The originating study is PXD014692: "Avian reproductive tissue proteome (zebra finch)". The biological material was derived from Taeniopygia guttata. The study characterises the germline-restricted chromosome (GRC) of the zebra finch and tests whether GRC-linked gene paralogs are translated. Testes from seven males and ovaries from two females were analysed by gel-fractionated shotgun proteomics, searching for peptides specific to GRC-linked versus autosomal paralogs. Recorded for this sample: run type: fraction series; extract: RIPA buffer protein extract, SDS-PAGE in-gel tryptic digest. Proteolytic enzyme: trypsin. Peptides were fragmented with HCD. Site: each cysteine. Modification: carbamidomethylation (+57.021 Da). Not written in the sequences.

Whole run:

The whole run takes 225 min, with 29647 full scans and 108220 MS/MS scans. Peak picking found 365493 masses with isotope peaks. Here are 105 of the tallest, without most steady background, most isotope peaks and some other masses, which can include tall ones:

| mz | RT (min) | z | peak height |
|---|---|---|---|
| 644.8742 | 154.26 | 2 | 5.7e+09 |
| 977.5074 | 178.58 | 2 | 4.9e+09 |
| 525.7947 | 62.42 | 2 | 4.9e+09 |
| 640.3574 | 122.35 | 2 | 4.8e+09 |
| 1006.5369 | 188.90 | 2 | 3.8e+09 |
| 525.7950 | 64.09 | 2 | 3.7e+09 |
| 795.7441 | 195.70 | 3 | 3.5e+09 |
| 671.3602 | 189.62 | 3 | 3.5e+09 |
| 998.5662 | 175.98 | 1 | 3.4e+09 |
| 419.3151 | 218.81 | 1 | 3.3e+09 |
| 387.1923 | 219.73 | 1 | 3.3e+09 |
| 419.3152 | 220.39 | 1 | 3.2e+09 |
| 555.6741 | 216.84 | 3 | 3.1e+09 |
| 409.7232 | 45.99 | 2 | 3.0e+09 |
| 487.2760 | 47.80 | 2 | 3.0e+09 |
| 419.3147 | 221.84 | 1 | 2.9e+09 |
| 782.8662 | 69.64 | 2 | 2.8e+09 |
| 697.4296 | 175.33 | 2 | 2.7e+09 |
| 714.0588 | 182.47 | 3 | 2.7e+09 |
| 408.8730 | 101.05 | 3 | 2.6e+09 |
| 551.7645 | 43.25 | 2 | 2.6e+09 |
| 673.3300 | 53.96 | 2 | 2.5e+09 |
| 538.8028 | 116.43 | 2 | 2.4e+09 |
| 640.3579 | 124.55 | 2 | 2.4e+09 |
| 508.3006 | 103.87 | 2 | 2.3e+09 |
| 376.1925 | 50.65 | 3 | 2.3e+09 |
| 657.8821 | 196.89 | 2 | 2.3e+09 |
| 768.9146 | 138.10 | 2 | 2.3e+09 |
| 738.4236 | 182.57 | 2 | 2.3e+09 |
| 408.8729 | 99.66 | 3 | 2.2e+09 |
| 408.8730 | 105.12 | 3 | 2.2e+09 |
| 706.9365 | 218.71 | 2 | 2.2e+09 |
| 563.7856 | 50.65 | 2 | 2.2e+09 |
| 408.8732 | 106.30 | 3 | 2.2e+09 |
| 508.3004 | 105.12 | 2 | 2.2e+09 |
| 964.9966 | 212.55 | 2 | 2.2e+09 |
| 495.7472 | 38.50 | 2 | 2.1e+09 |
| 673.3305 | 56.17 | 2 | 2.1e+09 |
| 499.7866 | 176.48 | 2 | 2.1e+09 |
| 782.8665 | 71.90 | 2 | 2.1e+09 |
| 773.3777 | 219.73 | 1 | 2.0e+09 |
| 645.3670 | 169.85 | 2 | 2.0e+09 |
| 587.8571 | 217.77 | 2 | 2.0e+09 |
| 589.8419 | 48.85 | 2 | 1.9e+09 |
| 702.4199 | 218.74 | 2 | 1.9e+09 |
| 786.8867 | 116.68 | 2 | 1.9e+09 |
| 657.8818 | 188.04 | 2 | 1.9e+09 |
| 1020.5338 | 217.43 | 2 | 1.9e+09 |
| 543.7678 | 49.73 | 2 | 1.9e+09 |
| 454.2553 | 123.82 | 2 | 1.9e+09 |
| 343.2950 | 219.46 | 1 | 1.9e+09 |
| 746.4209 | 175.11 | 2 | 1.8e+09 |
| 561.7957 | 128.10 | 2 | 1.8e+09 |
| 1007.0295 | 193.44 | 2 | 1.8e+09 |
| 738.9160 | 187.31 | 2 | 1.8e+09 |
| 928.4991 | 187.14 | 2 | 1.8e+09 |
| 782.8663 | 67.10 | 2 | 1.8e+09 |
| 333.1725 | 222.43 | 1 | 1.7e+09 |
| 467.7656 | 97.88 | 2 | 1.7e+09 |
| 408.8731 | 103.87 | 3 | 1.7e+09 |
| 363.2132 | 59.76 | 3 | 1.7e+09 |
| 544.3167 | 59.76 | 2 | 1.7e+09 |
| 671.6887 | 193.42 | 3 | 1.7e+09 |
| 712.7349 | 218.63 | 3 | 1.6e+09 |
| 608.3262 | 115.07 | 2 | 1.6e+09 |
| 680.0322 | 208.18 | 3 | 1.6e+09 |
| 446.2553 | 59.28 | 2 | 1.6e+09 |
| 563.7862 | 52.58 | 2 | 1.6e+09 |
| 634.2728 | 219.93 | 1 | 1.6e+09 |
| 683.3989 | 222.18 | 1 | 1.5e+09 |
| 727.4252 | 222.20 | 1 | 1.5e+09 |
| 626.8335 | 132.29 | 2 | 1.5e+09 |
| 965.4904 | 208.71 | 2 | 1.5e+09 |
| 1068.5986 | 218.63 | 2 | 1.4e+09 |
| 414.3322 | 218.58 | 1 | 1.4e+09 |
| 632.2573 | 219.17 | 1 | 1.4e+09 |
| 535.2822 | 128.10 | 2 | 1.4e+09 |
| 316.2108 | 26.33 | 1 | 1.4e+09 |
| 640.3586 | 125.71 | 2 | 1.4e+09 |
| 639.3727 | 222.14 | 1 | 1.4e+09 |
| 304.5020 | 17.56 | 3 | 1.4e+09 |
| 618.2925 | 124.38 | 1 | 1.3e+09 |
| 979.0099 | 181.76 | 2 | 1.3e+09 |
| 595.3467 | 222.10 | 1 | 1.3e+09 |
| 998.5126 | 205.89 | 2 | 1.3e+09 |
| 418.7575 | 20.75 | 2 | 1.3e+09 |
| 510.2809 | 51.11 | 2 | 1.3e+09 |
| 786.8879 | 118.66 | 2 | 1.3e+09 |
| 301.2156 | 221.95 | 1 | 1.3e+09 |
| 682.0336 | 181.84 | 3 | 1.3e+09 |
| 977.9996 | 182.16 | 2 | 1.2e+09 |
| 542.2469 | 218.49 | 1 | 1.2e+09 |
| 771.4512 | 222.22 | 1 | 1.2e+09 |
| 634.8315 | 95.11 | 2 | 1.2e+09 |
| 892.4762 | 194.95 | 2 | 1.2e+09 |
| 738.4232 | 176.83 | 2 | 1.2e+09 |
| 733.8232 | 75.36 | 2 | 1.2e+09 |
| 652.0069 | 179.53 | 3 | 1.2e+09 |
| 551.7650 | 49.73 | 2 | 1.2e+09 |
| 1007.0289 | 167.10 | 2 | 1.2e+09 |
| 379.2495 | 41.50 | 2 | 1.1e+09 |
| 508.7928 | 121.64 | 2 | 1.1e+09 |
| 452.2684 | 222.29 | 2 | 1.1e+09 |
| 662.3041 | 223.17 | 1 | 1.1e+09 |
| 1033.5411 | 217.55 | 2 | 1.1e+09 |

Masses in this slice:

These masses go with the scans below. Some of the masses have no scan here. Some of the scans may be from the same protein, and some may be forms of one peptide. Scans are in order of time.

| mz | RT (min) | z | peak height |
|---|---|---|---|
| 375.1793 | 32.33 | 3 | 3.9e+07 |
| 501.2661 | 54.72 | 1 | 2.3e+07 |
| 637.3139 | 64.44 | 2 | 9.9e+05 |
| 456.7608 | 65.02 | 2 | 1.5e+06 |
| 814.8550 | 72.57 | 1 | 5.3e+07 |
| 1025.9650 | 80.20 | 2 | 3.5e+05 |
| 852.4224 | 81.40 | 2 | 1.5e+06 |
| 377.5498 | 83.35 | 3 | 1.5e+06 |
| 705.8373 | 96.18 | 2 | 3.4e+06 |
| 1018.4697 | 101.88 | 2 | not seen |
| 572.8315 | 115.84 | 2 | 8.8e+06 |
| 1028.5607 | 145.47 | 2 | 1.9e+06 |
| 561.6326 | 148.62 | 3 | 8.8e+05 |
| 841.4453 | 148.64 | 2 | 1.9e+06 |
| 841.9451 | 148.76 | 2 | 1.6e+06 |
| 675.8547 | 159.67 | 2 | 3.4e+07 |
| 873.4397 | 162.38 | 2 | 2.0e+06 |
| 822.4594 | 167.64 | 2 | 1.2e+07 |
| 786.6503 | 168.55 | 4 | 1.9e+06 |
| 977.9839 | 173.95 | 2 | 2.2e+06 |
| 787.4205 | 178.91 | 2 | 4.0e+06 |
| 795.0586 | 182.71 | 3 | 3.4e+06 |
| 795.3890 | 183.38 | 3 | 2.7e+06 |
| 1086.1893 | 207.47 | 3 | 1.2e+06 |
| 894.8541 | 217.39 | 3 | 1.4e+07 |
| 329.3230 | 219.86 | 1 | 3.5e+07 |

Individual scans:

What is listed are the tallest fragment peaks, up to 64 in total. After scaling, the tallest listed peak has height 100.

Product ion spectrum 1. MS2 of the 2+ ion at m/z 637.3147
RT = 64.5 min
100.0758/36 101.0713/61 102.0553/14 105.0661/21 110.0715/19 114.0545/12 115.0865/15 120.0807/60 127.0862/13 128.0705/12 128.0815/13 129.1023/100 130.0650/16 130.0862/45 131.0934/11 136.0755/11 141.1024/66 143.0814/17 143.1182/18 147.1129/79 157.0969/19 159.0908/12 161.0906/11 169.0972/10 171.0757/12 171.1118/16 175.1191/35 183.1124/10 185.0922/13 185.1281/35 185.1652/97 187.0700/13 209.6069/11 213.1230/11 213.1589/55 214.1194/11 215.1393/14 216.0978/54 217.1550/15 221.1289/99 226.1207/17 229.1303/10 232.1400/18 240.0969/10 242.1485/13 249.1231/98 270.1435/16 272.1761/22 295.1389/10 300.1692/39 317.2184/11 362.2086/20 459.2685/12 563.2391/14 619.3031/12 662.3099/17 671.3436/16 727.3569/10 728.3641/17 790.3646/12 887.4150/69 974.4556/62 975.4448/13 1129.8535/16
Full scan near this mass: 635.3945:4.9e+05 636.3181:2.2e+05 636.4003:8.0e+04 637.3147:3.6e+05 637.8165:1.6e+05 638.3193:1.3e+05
First choice: LWSPQVSEDGR
Conf.: 0.99
Annotated peaks: 175.1191 (y1) | 232.1400 (y2) | 563.2391 (y5) | 662.3099 (y6) | 790.3646 (y7) | 887.4150 (y8) | 974.4556 (y9) | 300.1692 (b2) | 272.1761 (a2) | 101.0713 (immonium Q) | 102.0553 (immonium E) | 159.0908 (immonium W)

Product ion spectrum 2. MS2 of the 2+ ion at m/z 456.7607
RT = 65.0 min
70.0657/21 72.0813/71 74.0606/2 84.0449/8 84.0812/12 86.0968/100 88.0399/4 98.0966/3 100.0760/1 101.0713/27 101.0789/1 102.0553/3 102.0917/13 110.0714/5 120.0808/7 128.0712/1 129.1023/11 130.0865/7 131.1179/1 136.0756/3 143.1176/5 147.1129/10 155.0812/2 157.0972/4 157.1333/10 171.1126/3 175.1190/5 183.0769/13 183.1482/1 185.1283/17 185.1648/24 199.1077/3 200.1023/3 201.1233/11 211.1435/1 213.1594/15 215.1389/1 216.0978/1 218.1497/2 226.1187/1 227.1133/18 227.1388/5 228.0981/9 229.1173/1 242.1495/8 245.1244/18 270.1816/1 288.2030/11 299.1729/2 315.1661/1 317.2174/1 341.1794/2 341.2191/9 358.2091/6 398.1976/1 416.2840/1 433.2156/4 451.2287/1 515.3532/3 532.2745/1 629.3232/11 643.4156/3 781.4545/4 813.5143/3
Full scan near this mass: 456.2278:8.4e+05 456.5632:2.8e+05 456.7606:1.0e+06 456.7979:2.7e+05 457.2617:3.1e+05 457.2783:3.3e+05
First choice: LAVPEDLR
Conf.: 0.98
Annotated peaks: 175.1190 (y1) | 288.2030 (y2) | 532.2745 (y4) | 629.3232 (y5) | 315.1661 (y5++) | 185.1283 (b2) | 157.1333 (a2) | 143.1176 (internal-AV-CO) | 171.1126 (internal-AV) | 201.1233 (internal-DL-CO) | 229.1173 (internal-DL) | 70.0657 (immonium P) | 72.0813 (immonium V) | 84.0449 (immonium E-H2O) | 86.0968 (immonium L/I) | 88.0399 (immonium D) | 102.0553 (immonium E)
Likely also present: VGLQVVAVK, 2+, precursor 456.80. Ions: 147.1129 (y1) | 157.0972 (b2) | 270.1816 (b3) | 317.2174 (y3) | 416.2840 (y4) | 515.3532 (y5) | 643.4156 (y6) | 813.5143 (y8)

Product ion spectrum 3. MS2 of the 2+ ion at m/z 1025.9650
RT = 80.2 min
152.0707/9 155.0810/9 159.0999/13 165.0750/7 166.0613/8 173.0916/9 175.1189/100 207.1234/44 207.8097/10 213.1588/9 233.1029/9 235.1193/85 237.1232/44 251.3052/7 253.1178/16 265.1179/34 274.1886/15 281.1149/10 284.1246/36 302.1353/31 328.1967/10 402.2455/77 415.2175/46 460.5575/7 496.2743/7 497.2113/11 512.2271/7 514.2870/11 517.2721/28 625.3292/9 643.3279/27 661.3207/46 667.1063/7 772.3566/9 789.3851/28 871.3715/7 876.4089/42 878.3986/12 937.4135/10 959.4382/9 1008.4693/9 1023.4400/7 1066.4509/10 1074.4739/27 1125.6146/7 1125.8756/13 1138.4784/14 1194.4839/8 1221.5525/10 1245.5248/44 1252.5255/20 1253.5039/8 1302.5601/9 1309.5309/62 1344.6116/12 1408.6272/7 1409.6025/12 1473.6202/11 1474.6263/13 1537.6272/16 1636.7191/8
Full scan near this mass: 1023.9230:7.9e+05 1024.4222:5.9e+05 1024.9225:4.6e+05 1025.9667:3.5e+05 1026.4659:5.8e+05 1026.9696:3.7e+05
First choice: ATELVEVGGEEGENSDLM[+15.9949]R
Conf.: 0.99
Annotated peaks: 175.1189 (y1) | 937.4135 (y8) | 1066.4509 (y9) | 1252.5255 (y11) | 1309.5309 (y12) | 1408.6272 (y13) | 1537.6272 (y14) | 1636.7191 (y15) | 173.0916 (b2) | 302.1353 (b3) | 415.2175 (b4) | 514.2870 (b5) | 643.3279 (b6) | 1344.6116 (y13-CH4SO) | 155.0810 (b2-H2O) | 284.1246 (b3-H2O) | 496.2743 (b5-H2O) | 625.3292 (b6-H2O)

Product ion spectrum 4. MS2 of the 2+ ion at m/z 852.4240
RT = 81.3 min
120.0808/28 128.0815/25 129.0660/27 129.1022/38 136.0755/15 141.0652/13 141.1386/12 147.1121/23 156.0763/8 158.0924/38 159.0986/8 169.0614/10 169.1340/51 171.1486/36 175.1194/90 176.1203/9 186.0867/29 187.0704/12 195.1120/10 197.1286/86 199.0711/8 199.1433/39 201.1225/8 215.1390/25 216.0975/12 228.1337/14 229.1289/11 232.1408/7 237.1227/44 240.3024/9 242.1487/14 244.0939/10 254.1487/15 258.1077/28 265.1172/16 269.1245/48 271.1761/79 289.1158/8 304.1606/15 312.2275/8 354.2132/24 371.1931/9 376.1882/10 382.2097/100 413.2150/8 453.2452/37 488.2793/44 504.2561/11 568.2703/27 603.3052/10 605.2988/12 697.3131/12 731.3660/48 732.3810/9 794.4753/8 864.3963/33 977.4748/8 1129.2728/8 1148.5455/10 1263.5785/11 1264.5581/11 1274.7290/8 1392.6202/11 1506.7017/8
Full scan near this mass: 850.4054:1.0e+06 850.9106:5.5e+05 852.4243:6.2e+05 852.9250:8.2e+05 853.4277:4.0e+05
First choice: VVLEDGNLCVTQGSGR
Conf.: 0.99
Annotated peaks: 175.1194 (y1) | 232.1408 (y2) | 376.1882 (y4) | 504.2561 (y5) | 605.2988 (y6) | 864.3963 (y8) | 977.4748 (y9) | 1148.5455 (y11) | 1263.5785 (y12) | 1392.6202 (y13) | 199.1433 (b2) | 312.2275 (b3) | 158.0924 (y1-NH3) | 171.1486 (a2)

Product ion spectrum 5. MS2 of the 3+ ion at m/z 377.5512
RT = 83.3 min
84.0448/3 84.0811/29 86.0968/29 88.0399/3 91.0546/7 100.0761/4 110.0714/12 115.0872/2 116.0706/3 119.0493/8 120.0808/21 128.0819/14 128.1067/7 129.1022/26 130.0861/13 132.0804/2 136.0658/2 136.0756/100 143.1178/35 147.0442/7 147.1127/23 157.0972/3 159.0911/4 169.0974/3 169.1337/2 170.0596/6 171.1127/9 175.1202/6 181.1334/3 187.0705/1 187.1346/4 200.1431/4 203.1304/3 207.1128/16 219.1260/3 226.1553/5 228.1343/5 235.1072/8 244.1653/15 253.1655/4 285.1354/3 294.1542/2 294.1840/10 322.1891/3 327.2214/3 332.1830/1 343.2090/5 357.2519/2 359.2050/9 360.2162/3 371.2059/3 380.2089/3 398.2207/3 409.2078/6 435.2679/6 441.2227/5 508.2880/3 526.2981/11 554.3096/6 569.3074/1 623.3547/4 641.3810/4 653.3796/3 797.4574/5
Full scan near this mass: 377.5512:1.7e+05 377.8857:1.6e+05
First choice: YAVGVHFLPK
Conf.: 0.99
Annotated peaks: 147.1127 (y1) | 244.1653 (y2) | 357.2519 (y3) | 641.3810 (y5) | 797.4574 (y7) | 235.1072 (b2) | 129.1022 (y1-H2O) | 130.0861 (y1-NH3) | 226.1553 (y2-H2O) | 207.1128 (a2) | 143.1178 (internal-AV-CO) | 157.0972 (internal-VG) | 171.1127 (internal-AV) | 228.1343 (internal-AVG) | 285.1354 (internal-HF) | 294.1542 (internal-GVH) | 398.2207 (internal-HFL) | 441.2227 (internal-GVHF) | 84.0811 (immonium K-NH3) | 86.0968 (immonium L/I) | 110.0714 (immonium H) | 120.0808 (immonium F) | 136.0756 (immonium Y)

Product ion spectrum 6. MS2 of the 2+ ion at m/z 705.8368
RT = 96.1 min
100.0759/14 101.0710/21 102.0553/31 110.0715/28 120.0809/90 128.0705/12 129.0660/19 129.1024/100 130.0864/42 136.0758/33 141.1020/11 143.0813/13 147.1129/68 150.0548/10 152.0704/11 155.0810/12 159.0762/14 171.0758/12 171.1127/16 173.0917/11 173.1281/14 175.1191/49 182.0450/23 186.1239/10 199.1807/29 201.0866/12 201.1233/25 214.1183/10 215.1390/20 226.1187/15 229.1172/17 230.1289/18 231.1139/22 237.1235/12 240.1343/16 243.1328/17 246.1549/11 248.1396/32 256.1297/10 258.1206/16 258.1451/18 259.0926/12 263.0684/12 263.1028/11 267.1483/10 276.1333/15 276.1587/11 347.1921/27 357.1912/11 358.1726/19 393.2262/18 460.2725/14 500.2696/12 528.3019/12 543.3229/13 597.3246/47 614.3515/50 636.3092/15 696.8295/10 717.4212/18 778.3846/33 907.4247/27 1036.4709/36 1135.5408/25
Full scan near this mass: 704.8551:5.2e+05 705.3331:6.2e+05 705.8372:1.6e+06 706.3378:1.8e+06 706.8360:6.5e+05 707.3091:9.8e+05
First choice: QFVEEAAQDFAR
Conf.: 0.99
Annotated peaks: 175.1191 (y1) | 246.1549 (y2) | 393.2262 (y3) | 636.3092 (y5) | 778.3846 (y7) | 907.4247 (y8) | 1036.4709 (y9) | 1135.5408 (y10) | 276.1333 (b2) | 258.1206 (b2-H2O) | 357.1912 (b3-H2O) | 358.1726 (b3-NH3) | 101.0710 (a1) | 248.1396 (a2) | 696.8295 (parent-H2O++) | 102.0553 (immonium E) | 120.0809 (immonium F)

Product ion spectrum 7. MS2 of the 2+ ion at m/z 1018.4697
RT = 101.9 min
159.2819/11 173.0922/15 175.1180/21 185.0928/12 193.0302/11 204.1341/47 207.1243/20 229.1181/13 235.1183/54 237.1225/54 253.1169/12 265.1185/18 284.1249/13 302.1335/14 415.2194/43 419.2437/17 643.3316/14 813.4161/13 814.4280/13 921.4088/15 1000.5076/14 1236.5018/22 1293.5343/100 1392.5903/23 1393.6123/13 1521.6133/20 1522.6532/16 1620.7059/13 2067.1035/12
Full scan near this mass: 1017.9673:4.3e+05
First choice: ATELVEVGGEEGENSDLMR via the M+1 peak
Conf.: 0.99
Annotated peaks: 175.1180 (y1) | 419.2437 (y3) | 921.4088 (y8) | 1236.5018 (y11) | 1293.5343 (y12) | 1392.5903 (y13) | 1620.7059 (y15) | 173.0922 (b2) | 302.1335 (b3) | 415.2194 (b4) | 643.3316 (b6) | 284.1249 (b3-H2O) | 229.1181 (internal-VE)

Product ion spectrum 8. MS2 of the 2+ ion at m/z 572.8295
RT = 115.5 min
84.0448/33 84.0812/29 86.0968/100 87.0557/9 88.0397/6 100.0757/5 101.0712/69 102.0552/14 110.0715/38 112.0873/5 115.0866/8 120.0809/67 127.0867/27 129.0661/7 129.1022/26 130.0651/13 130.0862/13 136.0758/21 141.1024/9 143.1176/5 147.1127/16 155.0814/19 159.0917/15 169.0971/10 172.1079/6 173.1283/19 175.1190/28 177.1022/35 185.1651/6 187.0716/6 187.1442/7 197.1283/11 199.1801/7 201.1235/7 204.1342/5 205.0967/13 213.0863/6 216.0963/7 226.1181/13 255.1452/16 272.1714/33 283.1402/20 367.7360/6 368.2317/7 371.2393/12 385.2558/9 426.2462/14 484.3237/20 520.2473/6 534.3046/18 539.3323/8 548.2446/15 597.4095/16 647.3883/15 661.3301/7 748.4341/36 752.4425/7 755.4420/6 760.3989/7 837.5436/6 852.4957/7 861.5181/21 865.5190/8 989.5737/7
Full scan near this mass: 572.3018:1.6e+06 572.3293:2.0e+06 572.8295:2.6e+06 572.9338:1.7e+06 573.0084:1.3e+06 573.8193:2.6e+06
First choice: [-17.0265]-QIGEHLVIPR
Conf.: 0.90
Annotated peaks: 175.1190 (y1) | 272.1714 (y2) | 385.2558 (y3) | 484.3237 (y4) | 597.4095 (y5) | 367.7360 (y6++) | 548.2446 (b5) | 661.3301 (b6) | 760.3989 (b7) | 255.1452 (y2-NH3) | 368.2317 (y3-NH3) | 84.0448 (a1) | 197.1283 (a2) | 520.2473 (a5) | 86.0968 (immonium L/I) | 101.0712 (immonium Q) | 102.0552 (immonium E) | 110.0715 (immonium H) | 112.0873 (immonium R-NH3)
Likely also present: GPQLTLYVPR, 2+, precursor 572.33. Ions: 155.0814 (b2) | 283.1402 (b3) | 371.2393 (y3) | 534.3046 (y4) | 647.3883 (y5) | 748.4341 (y6) | 861.5181 (y7) | 989.5737 (y8)

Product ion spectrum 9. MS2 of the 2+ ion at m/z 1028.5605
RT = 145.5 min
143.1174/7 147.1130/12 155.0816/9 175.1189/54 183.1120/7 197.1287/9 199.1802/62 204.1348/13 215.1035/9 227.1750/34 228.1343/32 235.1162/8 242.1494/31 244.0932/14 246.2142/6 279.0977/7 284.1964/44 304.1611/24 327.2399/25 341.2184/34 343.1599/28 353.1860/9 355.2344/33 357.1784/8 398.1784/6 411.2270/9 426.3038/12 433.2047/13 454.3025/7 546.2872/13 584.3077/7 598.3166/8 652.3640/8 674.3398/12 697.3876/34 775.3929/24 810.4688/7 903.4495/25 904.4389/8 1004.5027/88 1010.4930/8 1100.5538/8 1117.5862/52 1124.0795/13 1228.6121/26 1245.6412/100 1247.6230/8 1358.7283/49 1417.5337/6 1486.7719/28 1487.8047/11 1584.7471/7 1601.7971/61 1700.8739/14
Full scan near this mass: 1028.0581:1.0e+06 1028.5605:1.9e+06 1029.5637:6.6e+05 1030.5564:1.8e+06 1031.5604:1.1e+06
First choice: IIGAVDQIQLTQTQLEER via the M+1 peak
Conf.: 0.99
Annotated peaks: 175.1189 (y1) | 304.1611 (y2) | 433.2047 (y3) | 546.2872 (y4) | 674.3398 (y5) | 775.3929 (y6) | 903.4495 (y7) | 1004.5027 (y8) | 1117.5862 (y9) | 1245.6412 (y10) | 1358.7283 (y11) | 1486.7719 (y12) | 1601.7971 (y13) | 1700.8739 (y14) | 227.1750 (b2) | 284.1964 (b3) | 355.2344 (b4) | 454.3025 (b5) | 697.3876 (b7) | 810.4688 (b8) | 1100.5538 (y9-NH3) | 1228.6121 (y10-NH3) | 199.1802 (a2) | 327.2399 (a4) | 426.3038 (a5) | 215.1035 (internal-VD) | 228.1343 (internal-GAV) | 242.1494 (internal-QI) | 244.0932 (internal-DQ) | 341.2184 (internal-IGAV) | 343.1599 (internal-VDQ) | 357.1784 (internal-DQI)

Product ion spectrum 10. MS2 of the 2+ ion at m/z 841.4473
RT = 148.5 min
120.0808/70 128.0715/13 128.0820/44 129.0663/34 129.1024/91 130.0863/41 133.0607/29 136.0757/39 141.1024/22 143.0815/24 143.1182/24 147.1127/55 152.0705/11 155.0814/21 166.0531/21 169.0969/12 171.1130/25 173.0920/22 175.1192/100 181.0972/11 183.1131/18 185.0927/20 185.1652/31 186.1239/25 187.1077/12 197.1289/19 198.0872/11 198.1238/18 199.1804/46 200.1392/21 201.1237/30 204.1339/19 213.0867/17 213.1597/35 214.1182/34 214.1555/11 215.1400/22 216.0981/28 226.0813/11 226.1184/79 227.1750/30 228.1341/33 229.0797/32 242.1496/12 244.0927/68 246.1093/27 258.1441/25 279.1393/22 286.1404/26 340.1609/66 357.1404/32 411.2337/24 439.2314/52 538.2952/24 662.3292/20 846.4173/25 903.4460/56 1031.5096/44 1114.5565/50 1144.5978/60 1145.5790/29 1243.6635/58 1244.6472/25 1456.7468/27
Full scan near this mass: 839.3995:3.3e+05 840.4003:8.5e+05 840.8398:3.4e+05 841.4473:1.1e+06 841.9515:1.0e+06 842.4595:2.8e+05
First choice: PQNVVLQGPSPWGFR
Conf.: 0.99
Annotated peaks: 175.1192 (y1) | 662.3292 (y5) | 846.4173 (y7) | 903.4460 (y8) | 1031.5096 (y9) | 1144.5978 (y10) | 1243.6635 (y11) | 1456.7468 (y13) | 226.1184 (b2) | 340.1609 (b3) | 439.2314 (b4) | 538.2952 (b5) | 198.1238 (a2) | 411.2337 (a4) | 120.0808 (immonium F)

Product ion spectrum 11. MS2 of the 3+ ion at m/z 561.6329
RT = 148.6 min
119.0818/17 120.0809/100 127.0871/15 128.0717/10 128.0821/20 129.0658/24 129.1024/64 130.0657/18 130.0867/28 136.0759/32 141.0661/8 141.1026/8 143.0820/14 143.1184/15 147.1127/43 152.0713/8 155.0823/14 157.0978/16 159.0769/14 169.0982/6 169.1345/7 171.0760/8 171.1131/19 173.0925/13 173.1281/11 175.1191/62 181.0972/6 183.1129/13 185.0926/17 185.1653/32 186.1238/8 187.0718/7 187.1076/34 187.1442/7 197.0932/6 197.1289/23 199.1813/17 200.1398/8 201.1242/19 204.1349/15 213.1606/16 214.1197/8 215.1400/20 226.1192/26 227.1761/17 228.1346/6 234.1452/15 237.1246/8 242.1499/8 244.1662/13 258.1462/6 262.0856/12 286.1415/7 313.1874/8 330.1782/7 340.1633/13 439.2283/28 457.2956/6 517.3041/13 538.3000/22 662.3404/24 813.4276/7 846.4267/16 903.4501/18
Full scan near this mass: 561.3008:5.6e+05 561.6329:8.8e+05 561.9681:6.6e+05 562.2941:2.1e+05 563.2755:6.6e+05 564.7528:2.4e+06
First choice: PQNVVLQGPSPWGFR via the M+1 peak
Conf.: 0.99
Annotated peaks: 175.1191 (y1) | 662.3404 (y5) | 846.4267 (y7) | 903.4501 (y8) | 226.1192 (b2) | 340.1633 (b3) | 439.2283 (b4) | 538.3000 (b5) | 313.1874 (internal-NVV) | 120.0809 (immonium F)

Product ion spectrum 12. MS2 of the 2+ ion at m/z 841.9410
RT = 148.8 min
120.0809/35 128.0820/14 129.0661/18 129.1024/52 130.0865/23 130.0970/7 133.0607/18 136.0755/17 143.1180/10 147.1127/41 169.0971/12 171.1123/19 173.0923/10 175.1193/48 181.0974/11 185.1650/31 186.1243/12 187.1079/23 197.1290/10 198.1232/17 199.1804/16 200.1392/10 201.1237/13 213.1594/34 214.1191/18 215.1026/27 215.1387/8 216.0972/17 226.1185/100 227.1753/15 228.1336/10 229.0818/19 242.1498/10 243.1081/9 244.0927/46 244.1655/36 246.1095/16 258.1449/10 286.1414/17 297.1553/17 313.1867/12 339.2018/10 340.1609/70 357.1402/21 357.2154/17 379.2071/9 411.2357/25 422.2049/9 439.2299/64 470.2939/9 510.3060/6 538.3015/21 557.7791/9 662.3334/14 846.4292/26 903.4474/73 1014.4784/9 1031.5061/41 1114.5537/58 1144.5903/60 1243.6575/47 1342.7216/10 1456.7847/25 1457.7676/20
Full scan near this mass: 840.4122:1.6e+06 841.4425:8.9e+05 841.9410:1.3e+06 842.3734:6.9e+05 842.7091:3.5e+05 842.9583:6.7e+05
First choice: PQNVVLQGPSPWGFR via the M+1 peak
Conf.: 0.99
Annotated peaks: 175.1193 (y1) | 379.2071 (y3) | 662.3334 (y5) | 846.4292 (y7) | 903.4474 (y8) | 1031.5061 (y9) | 1144.5903 (y10) | 1243.6575 (y11) | 1342.7216 (y12) | 1456.7847 (y13) | 226.1185 (b2) | 340.1609 (b3) | 439.2299 (b4) | 538.3015 (b5) | 1014.4784 (y9-NH3) | 422.2049 (b4-NH3) | 198.1232 (a2) | 411.2357 (a4) | 510.3060 (a5) | 185.1650 (internal-VL-CO) | 186.1243 (internal-NV-CO) | 213.1594 (internal-VL) | 214.1191 (internal-NV) | 242.1498 (internal-LQ) | 243.1081 (internal-QN) | 313.1867 (internal-NVV) | 120.0809 (immonium F)

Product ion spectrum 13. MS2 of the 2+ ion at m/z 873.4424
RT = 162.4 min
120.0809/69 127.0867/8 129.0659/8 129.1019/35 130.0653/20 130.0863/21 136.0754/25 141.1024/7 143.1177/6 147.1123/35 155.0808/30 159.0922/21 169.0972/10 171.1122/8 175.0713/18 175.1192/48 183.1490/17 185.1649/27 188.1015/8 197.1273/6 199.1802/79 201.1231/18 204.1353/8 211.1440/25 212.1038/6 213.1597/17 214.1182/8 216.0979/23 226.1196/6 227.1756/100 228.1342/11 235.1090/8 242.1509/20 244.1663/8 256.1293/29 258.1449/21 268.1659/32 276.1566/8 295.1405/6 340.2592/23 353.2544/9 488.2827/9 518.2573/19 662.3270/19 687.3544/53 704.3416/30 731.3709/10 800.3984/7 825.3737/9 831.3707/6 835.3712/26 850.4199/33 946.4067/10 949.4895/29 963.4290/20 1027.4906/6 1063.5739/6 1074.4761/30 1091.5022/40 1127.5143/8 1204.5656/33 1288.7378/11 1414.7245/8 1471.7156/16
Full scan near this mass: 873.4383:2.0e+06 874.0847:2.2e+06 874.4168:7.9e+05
First choice: SSVGPLIQQMWNQEK via the M+1 peak
Conf.: 0.99
Annotated peaks: 147.1123 (y1) | 276.1566 (y2) | 518.2573 (y4) | 704.3416 (y5) | 835.3712 (y6) | 963.4290 (y7) | 1091.5022 (y8) | 1204.5656 (y9) | 1414.7245 (y11) | 1471.7156 (y12) | 175.0713 (b2) | 129.1019 (y1-H2O) | 130.0863 (y1-NH3) | 258.1449 (y2-H2O) | 946.4067 (y7-NH3) | 1074.4761 (y8-NH3) | 256.1293 (b3-H2O) | 268.1659 (internal-GPL) | 159.0922 (immonium W)

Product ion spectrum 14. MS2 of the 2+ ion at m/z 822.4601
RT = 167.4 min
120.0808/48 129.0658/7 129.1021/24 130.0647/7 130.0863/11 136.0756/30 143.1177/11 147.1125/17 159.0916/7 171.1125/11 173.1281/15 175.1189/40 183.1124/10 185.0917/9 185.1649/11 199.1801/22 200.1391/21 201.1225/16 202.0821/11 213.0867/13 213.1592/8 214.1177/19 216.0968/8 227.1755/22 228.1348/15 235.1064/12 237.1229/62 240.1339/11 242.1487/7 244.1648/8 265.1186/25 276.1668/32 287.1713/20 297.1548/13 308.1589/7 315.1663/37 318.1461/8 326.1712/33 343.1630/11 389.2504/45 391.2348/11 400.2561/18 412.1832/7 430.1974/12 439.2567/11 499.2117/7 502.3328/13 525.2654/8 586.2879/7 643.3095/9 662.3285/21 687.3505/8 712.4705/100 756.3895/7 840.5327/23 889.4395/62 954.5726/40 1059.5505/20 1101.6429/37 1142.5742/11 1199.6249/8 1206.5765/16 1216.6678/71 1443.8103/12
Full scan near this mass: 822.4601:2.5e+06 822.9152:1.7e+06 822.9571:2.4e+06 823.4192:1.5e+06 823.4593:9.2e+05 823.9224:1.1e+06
First choice: LSGGIDFNQPLIITR
Conf.: 0.99
Annotated peaks: 175.1189 (y1) | 276.1668 (y2) | 389.2504 (y3) | 502.3328 (y4) | 712.4705 (y6) | 840.5327 (y7) | 954.5726 (y8) | 1101.6429 (y9) | 1216.6678 (y10) | 201.1225 (b2) | 315.1663 (b4) | 1142.5742 (b11) | 183.1124 (b2-H2O) | 240.1339 (b3-H2O) | 297.1548 (b4-H2O) | 525.2654 (b6-H2O) | 173.1281 (a2) | 287.1713 (a4) | 143.1177 (internal-GI-CO) | 171.1125 (internal-GI) | 199.1801 (internal-LI-CO) | 202.0821 (internal-SGG) | 227.1755 (internal-LI) | 228.1348 (internal-GGI) | 343.1630 (internal-GGID) | 120.0808 (immonium F)

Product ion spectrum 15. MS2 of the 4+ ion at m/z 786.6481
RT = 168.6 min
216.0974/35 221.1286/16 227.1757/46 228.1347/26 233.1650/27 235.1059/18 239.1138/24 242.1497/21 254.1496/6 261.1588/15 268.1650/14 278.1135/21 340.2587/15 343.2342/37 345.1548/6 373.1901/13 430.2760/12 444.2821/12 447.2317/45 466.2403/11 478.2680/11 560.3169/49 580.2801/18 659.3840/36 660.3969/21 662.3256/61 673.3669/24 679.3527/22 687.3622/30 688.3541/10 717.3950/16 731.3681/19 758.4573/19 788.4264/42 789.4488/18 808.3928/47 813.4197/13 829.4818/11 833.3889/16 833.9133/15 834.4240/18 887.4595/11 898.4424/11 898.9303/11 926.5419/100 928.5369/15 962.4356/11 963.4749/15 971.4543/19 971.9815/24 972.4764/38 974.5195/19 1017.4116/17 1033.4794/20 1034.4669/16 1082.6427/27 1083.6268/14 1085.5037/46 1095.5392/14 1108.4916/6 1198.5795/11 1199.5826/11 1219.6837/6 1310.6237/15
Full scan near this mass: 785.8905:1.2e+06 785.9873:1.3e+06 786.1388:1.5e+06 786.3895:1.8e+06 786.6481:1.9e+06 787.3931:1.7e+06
First choice: THNLNVEYNIFEGTECHGVPAVVISQGR via the M+3 peak
Conf.: 0.90
Annotated peaks: 447.2317 (y4) | 560.3169 (y5) | 659.3840 (y6) | 758.4573 (y7) | 829.4818 (y8) | 926.5419 (y9) | 1082.6427 (y11) | 1219.6837 (y12) | 833.9133 (y16++) | 898.4424 (y17++) | 971.9815 (y18++) | 239.1138 (b2) | 466.2403 (b4) | 580.2801 (b5) | 679.3527 (b6) | 808.3928 (b7) | 971.4543 (b8) | 1085.5037 (b9) | 1198.5795 (b10) | 963.4749 (y18-NH3++) | 662.3256 (b6-NH3) | 216.0974 (internal-SQ) | 228.1347 (internal-NL) | 233.1650 (internal-IF-CO) | 254.1496 (internal-GVP) | 261.1588 (internal-IF) | 268.1650 (internal-VPA) | 278.1135 (internal-YN) | 972.4764 (y18++ isotope) | 1199.5826 (b10 isotope)

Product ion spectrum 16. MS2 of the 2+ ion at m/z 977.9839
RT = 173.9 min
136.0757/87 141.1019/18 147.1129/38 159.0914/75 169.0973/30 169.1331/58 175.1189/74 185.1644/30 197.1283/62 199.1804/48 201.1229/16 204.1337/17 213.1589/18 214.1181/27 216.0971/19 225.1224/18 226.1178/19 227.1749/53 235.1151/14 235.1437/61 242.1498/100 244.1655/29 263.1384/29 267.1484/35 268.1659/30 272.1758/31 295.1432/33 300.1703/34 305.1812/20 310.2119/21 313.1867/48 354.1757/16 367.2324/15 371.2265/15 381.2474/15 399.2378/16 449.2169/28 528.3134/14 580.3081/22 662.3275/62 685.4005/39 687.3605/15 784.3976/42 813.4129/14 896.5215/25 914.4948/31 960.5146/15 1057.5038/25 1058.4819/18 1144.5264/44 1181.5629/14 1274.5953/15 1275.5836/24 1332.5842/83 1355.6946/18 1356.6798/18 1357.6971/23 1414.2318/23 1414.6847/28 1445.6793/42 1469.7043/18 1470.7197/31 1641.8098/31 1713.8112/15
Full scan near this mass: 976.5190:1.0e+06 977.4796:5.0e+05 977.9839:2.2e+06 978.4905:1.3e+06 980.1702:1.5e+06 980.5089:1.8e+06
First choice: LQAPVLGMSSADGFFQGTK via the M+1 peak
Conf.: 0.90
Annotated peaks: 147.1129 (y1) | 305.1812 (y3) | 580.3081 (y5) | 784.3976 (y7) | 1057.5038 (y10) | 1144.5264 (y11) | 1332.5842 (y13) | 1445.6793 (y14) | 1641.8098 (y16) | 242.1498 (b2) | 313.1867 (b3) | 225.1224 (b2-NH3) | 268.1659 (internal-APV) | 310.2119 (internal-PVL) | 367.2324 (internal-PVLG) | 381.2474 (internal-APVL)

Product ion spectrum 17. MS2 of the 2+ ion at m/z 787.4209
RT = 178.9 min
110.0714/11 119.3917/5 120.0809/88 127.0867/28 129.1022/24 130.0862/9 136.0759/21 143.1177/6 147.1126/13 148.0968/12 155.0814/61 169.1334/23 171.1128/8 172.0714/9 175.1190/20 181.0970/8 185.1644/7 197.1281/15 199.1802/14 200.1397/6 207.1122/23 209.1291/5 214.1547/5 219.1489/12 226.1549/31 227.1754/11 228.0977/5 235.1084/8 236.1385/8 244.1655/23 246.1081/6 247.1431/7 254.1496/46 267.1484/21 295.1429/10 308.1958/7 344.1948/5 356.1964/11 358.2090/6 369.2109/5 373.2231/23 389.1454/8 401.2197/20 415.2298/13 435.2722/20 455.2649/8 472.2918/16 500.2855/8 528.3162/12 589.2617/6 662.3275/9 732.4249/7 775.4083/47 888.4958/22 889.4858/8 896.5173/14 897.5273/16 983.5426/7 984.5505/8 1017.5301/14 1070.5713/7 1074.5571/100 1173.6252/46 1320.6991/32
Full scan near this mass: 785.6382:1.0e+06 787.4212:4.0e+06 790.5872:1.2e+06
First choice: GPVFVGELPQDFLR
Conf.: 0.99
Annotated peaks: 175.1190 (y1) | 435.2722 (y3) | 775.4083 (y6) | 888.4958 (y7) | 1017.5301 (y8) | 1074.5571 (y9) | 1173.6252 (y10) | 1320.6991 (y11) | 155.0814 (b2) | 254.1496 (b3) | 401.2197 (b4) | 500.2855 (b5) | 236.1385 (b3-H2O) | 127.0867 (a2) | 226.1549 (a3) | 373.2231 (a4) | 472.2918 (a5) | 169.1334 (internal-PV-CO) | 197.1281 (internal-PV) | 219.1489 (internal-VF-CO) | 247.1431 (internal-VF) | 344.1948 (internal-PVF) | 120.0809 (immonium F)

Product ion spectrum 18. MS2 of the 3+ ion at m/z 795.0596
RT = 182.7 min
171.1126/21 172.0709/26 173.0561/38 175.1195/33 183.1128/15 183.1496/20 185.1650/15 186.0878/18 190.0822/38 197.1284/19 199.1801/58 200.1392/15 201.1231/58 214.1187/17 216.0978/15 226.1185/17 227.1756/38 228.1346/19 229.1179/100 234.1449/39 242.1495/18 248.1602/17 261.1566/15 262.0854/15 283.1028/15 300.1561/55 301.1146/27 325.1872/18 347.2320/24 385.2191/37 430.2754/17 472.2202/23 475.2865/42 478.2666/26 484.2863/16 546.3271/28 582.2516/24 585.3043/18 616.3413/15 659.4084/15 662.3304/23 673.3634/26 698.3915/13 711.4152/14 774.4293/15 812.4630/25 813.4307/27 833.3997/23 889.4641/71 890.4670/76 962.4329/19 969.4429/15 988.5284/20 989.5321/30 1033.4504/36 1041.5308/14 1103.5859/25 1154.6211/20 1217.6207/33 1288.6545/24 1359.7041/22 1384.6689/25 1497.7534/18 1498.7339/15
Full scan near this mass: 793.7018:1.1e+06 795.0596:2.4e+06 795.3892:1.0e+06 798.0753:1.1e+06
First choice: DGQPLNM[+15.9949]ILDDGGDLTNLVHTK via the M+1 peak
Conf.: 0.85
Annotated peaks: 248.1602 (y2) | 385.2191 (y3) | 484.2863 (y4) | 711.4152 (y6) | 812.4630 (y7) | 1154.6211 (y11) | 1384.6689 (y13) | 1497.7534 (y14) | 1041.5308 (y19++) | 173.0561 (b2) | 301.1146 (b3) | 283.1028 (b3-H2O)

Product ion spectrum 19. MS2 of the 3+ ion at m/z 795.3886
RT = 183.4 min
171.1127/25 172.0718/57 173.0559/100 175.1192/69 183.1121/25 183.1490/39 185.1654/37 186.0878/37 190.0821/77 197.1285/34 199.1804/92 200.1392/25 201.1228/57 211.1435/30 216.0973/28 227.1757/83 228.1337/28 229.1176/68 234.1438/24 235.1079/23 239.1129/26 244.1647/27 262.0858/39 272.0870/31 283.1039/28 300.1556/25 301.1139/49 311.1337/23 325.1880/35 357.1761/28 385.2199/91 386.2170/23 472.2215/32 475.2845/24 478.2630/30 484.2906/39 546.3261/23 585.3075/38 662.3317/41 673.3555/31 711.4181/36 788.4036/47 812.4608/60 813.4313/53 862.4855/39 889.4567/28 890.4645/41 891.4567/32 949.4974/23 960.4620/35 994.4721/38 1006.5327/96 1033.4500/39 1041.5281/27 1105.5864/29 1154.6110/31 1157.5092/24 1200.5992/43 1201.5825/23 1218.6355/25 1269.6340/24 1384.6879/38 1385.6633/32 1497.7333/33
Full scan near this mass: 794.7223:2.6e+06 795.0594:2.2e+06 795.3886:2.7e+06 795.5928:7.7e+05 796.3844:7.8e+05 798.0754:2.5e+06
First choice: DGQPLNM[+15.9949]ILDDGGDLTNLVHTK via the M+2 peak
Conf.: 0.70
Also possible: DGQPLN[+0.9840]M[+15.9949]ILDDGGDLTNLVHTK via the M+1 peak (prob. 0.15)
Either deamidation, or the instrument picked a heavier isotope.
Annotated peaks for the leading candidate: 385.2199 (y3) | 484.2906 (y4) | 711.4181 (y6) | 812.4608 (y7) | 1154.6110 (y11) | 1269.6340 (y12) | 1384.6879 (y13) | 1497.7333 (y14) | 1041.5281 (y19++) | 173.0559 (b2) | 301.1139 (b3) | 283.1039 (b3-H2O) | 325.1880 (internal-PLN) | 472.2215 (internal-PLNM[+15.9949]) | 585.3075 (internal-PLNM[+15.9949]I)

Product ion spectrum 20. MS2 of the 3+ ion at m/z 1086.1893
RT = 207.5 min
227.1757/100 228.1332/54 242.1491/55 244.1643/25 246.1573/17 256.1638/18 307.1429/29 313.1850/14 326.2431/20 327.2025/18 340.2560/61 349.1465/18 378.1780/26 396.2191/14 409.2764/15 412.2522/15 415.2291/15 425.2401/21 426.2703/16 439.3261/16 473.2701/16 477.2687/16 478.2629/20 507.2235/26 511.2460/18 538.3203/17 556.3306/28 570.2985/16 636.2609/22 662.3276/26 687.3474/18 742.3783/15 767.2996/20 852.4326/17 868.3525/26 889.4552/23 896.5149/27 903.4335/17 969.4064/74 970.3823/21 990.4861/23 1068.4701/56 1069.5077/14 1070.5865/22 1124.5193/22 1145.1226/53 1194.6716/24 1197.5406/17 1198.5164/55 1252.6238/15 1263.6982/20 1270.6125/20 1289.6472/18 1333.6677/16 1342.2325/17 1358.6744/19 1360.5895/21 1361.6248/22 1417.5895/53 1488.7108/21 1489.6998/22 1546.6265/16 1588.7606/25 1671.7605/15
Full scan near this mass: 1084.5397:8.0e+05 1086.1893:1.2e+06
First choice: VIITEIDPINALQAAM[+15.9949]EGYEVTTMEEACK via the M+1 peak
Conf.: 0.80
Annotated peaks: 307.1429 (y2) | 378.1780 (y3) | 507.2235 (y4) | 636.2609 (y5) | 767.2996 (y6) | 868.3525 (y7) | 969.4064 (y8) | 1068.4701 (y9) | 1360.5895 (y11) | 1417.5895 (y12) | 1546.6265 (y13) | 326.2431 (b3) | 556.3306 (b5) | 409.2764 (b4-H2O) | 538.3203 (b5-H2O) | 313.1850 (internal-ALQ) | 412.2522 (internal-INAL)

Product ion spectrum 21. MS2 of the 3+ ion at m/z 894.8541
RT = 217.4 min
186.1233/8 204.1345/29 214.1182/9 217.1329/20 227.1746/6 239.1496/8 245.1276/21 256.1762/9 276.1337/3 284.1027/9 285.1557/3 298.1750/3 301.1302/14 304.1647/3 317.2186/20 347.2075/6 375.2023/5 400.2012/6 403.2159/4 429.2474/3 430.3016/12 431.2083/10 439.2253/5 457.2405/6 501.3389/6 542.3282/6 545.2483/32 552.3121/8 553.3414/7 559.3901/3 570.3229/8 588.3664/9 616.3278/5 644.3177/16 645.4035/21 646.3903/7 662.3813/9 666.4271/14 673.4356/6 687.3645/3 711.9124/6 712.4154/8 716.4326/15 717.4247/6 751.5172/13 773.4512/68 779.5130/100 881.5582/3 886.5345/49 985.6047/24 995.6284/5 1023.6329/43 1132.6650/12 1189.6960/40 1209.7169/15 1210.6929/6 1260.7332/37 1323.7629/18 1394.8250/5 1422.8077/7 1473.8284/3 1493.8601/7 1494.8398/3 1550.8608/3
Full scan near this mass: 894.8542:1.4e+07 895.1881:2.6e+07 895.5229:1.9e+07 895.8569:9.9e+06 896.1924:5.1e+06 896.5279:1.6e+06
First choice: VRPTVLLPFWNVAGFVLGAGSALLGK
Conf.: 0.99
Annotated peaks: 204.1345 (y2) | 317.2186 (y3) | 430.3016 (y4) | 501.3389 (y5) | 588.3664 (y6) | 645.4035 (y7) | 716.4326 (y8) | 773.4512 (y9) | 886.5345 (y10) | 985.6047 (y11) | 1132.6650 (y12) | 1189.6960 (y13) | 1260.7332 (y14) | 1473.8284 (y16) | 256.1762 (b2) | 553.3414 (b5) | 666.4271 (b6) | 779.5130 (b7) | 1023.6329 (b9) | 1209.7169 (b10) | 1323.7629 (b11) | 662.3813 (b11++) | 1422.8077 (b12) | 711.9124 (b12++) | 1493.8601 (b13) | 1550.8608 (b14) | 186.1233 (y2-H2O) | 239.1496 (b2-NH3) | 751.5172 (a7) | 1394.8250 (a12) | 214.1182 (internal-NV) | 217.1329 (internal-PF-CO) | 227.1746 (internal-LL) | 245.1276 (internal-PF) | 276.1337 (internal-AGF) | 285.1557 (internal-NVA) | 298.1750 (internal-PTV) | 301.1302 (internal-WN) | 304.1647 (internal-GFV) | 375.2023 (internal-VAGF) | 431.2083 (internal-PFW) | 545.2483 (internal-PFWN) | 644.3177 (internal-PFWNV) | 712.4154 (b12++ isotope)

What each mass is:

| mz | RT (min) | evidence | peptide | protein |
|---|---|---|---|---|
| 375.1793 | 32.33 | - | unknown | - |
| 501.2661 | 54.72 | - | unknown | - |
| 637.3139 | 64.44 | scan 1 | LWSPQVSEDGR | PDLIM3 |
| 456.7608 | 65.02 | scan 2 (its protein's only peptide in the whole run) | LAVPEDLR | FMR1 (rests on one peptide) |
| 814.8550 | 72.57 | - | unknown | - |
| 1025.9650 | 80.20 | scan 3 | ATELVEVGGEEGENSDLM[+15.9949]R | CAVIN1 |
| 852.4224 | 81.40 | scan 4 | VVLEDGNLCVTQGSGR | Amidohydrolase-related domain-containing protein (A0A674HR41) |
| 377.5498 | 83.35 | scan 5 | YAVGVHFLPK | AHCY |
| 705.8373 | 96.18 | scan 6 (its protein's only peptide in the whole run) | QFVEEAAQDFAR | Large ribosomal subunit protein mL43 (H0ZIH3) (rests on one peptide) |
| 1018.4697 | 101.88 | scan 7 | ATELVEVGGEEGENSDLMR via the M+1 peak | CAVIN1 |
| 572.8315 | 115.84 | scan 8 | [-17.0265]-QIGEHLVIPR | Amidohydrolase-related domain-containing protein (A0A674HR41) |
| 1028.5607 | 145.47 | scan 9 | IIGAVDQIQLTQTQLEER via the M+1 peak | CAVIN1 |
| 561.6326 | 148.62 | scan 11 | PQNVVLQGPSPWGFR via the M+1 peak | PDLIM3 |
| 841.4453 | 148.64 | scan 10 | PQNVVLQGPSPWGFR | PDLIM3 |
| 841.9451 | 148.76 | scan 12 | PQNVVLQGPSPWGFR via the M+1 peak | PDLIM3 |
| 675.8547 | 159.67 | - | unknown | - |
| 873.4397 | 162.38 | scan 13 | SSVGPLIQQMWNQEK via the M+1 peak | COQ7 |
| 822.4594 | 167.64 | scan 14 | LSGGIDFNQPLIITR | PDLIM3 |
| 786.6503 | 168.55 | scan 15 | THNLNVEYNIFEGTECHGVPAVVISQGR via the M+3 peak | Amidohydrolase-related domain-containing protein (A0A674HR41) |
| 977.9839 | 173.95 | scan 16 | LQAPVLGMSSADGFFQGTK via the M+1 peak | Amidohydrolase-related domain-containing protein (A0A674HR41) |
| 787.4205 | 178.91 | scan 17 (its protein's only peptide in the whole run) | GPVFVGELPQDFLR | TOLLIP (rests on one peptide) |
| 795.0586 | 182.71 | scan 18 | DGQPLNM[+15.9949]ILDDGGDLTNLVHTK via the M+1 peak | AHCY |
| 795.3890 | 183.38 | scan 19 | DGQPLNM[+15.9949]ILDDGGDLTNLVHTK via the M+2 peak (uncertain) | AHCY |
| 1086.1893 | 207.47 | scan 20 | VIITEIDPINALQAAM[+15.9949]EGYEVTTMEEACK via the M+1 peak (uncertain) | AHCY, if the peptide is right |
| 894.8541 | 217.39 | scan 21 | VRPTVLLPFWNVAGFVLGAGSALLGK | COQ7 |
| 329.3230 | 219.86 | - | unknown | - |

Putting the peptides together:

- Scans 1, 10, 11, 12 and 14: 3 peptides of PDZ and LIM domain protein 3 (PDLIM3, A0A674GKQ5). These scans cover residues 2-31 and 87-97 of its 403 residues.
- Scans 3, 7 and 9: 2 peptides of Caveolae associated protein 1 (CAVIN1, A0A674GSX6). These scans cover residues 44-61 and 322-340 of its 367 residues.
- Scans 4, 8, 15 and 16: 4 peptides of Amidohydrolase-related domain-containing protein (A0A674HR41). These scans cover residues 473-482, 505-523 and 853-896 of its 995 residues.
- Scans 5, 18 and 19: 2 peptides of adenosylhomocysteinase (AHCY, A0A674HNW8). These scans cover residues 122-143 and 380-389 of its 433 residues. Scan 20 may belong here too.
- Scans 13 and 21: 2 peptides of 5-demethoxyubiquinone hydroxylase, mitochondrial (COQ7, A0A674H8G0). These scans cover residues 61-75 and 90-115 of its 201 residues.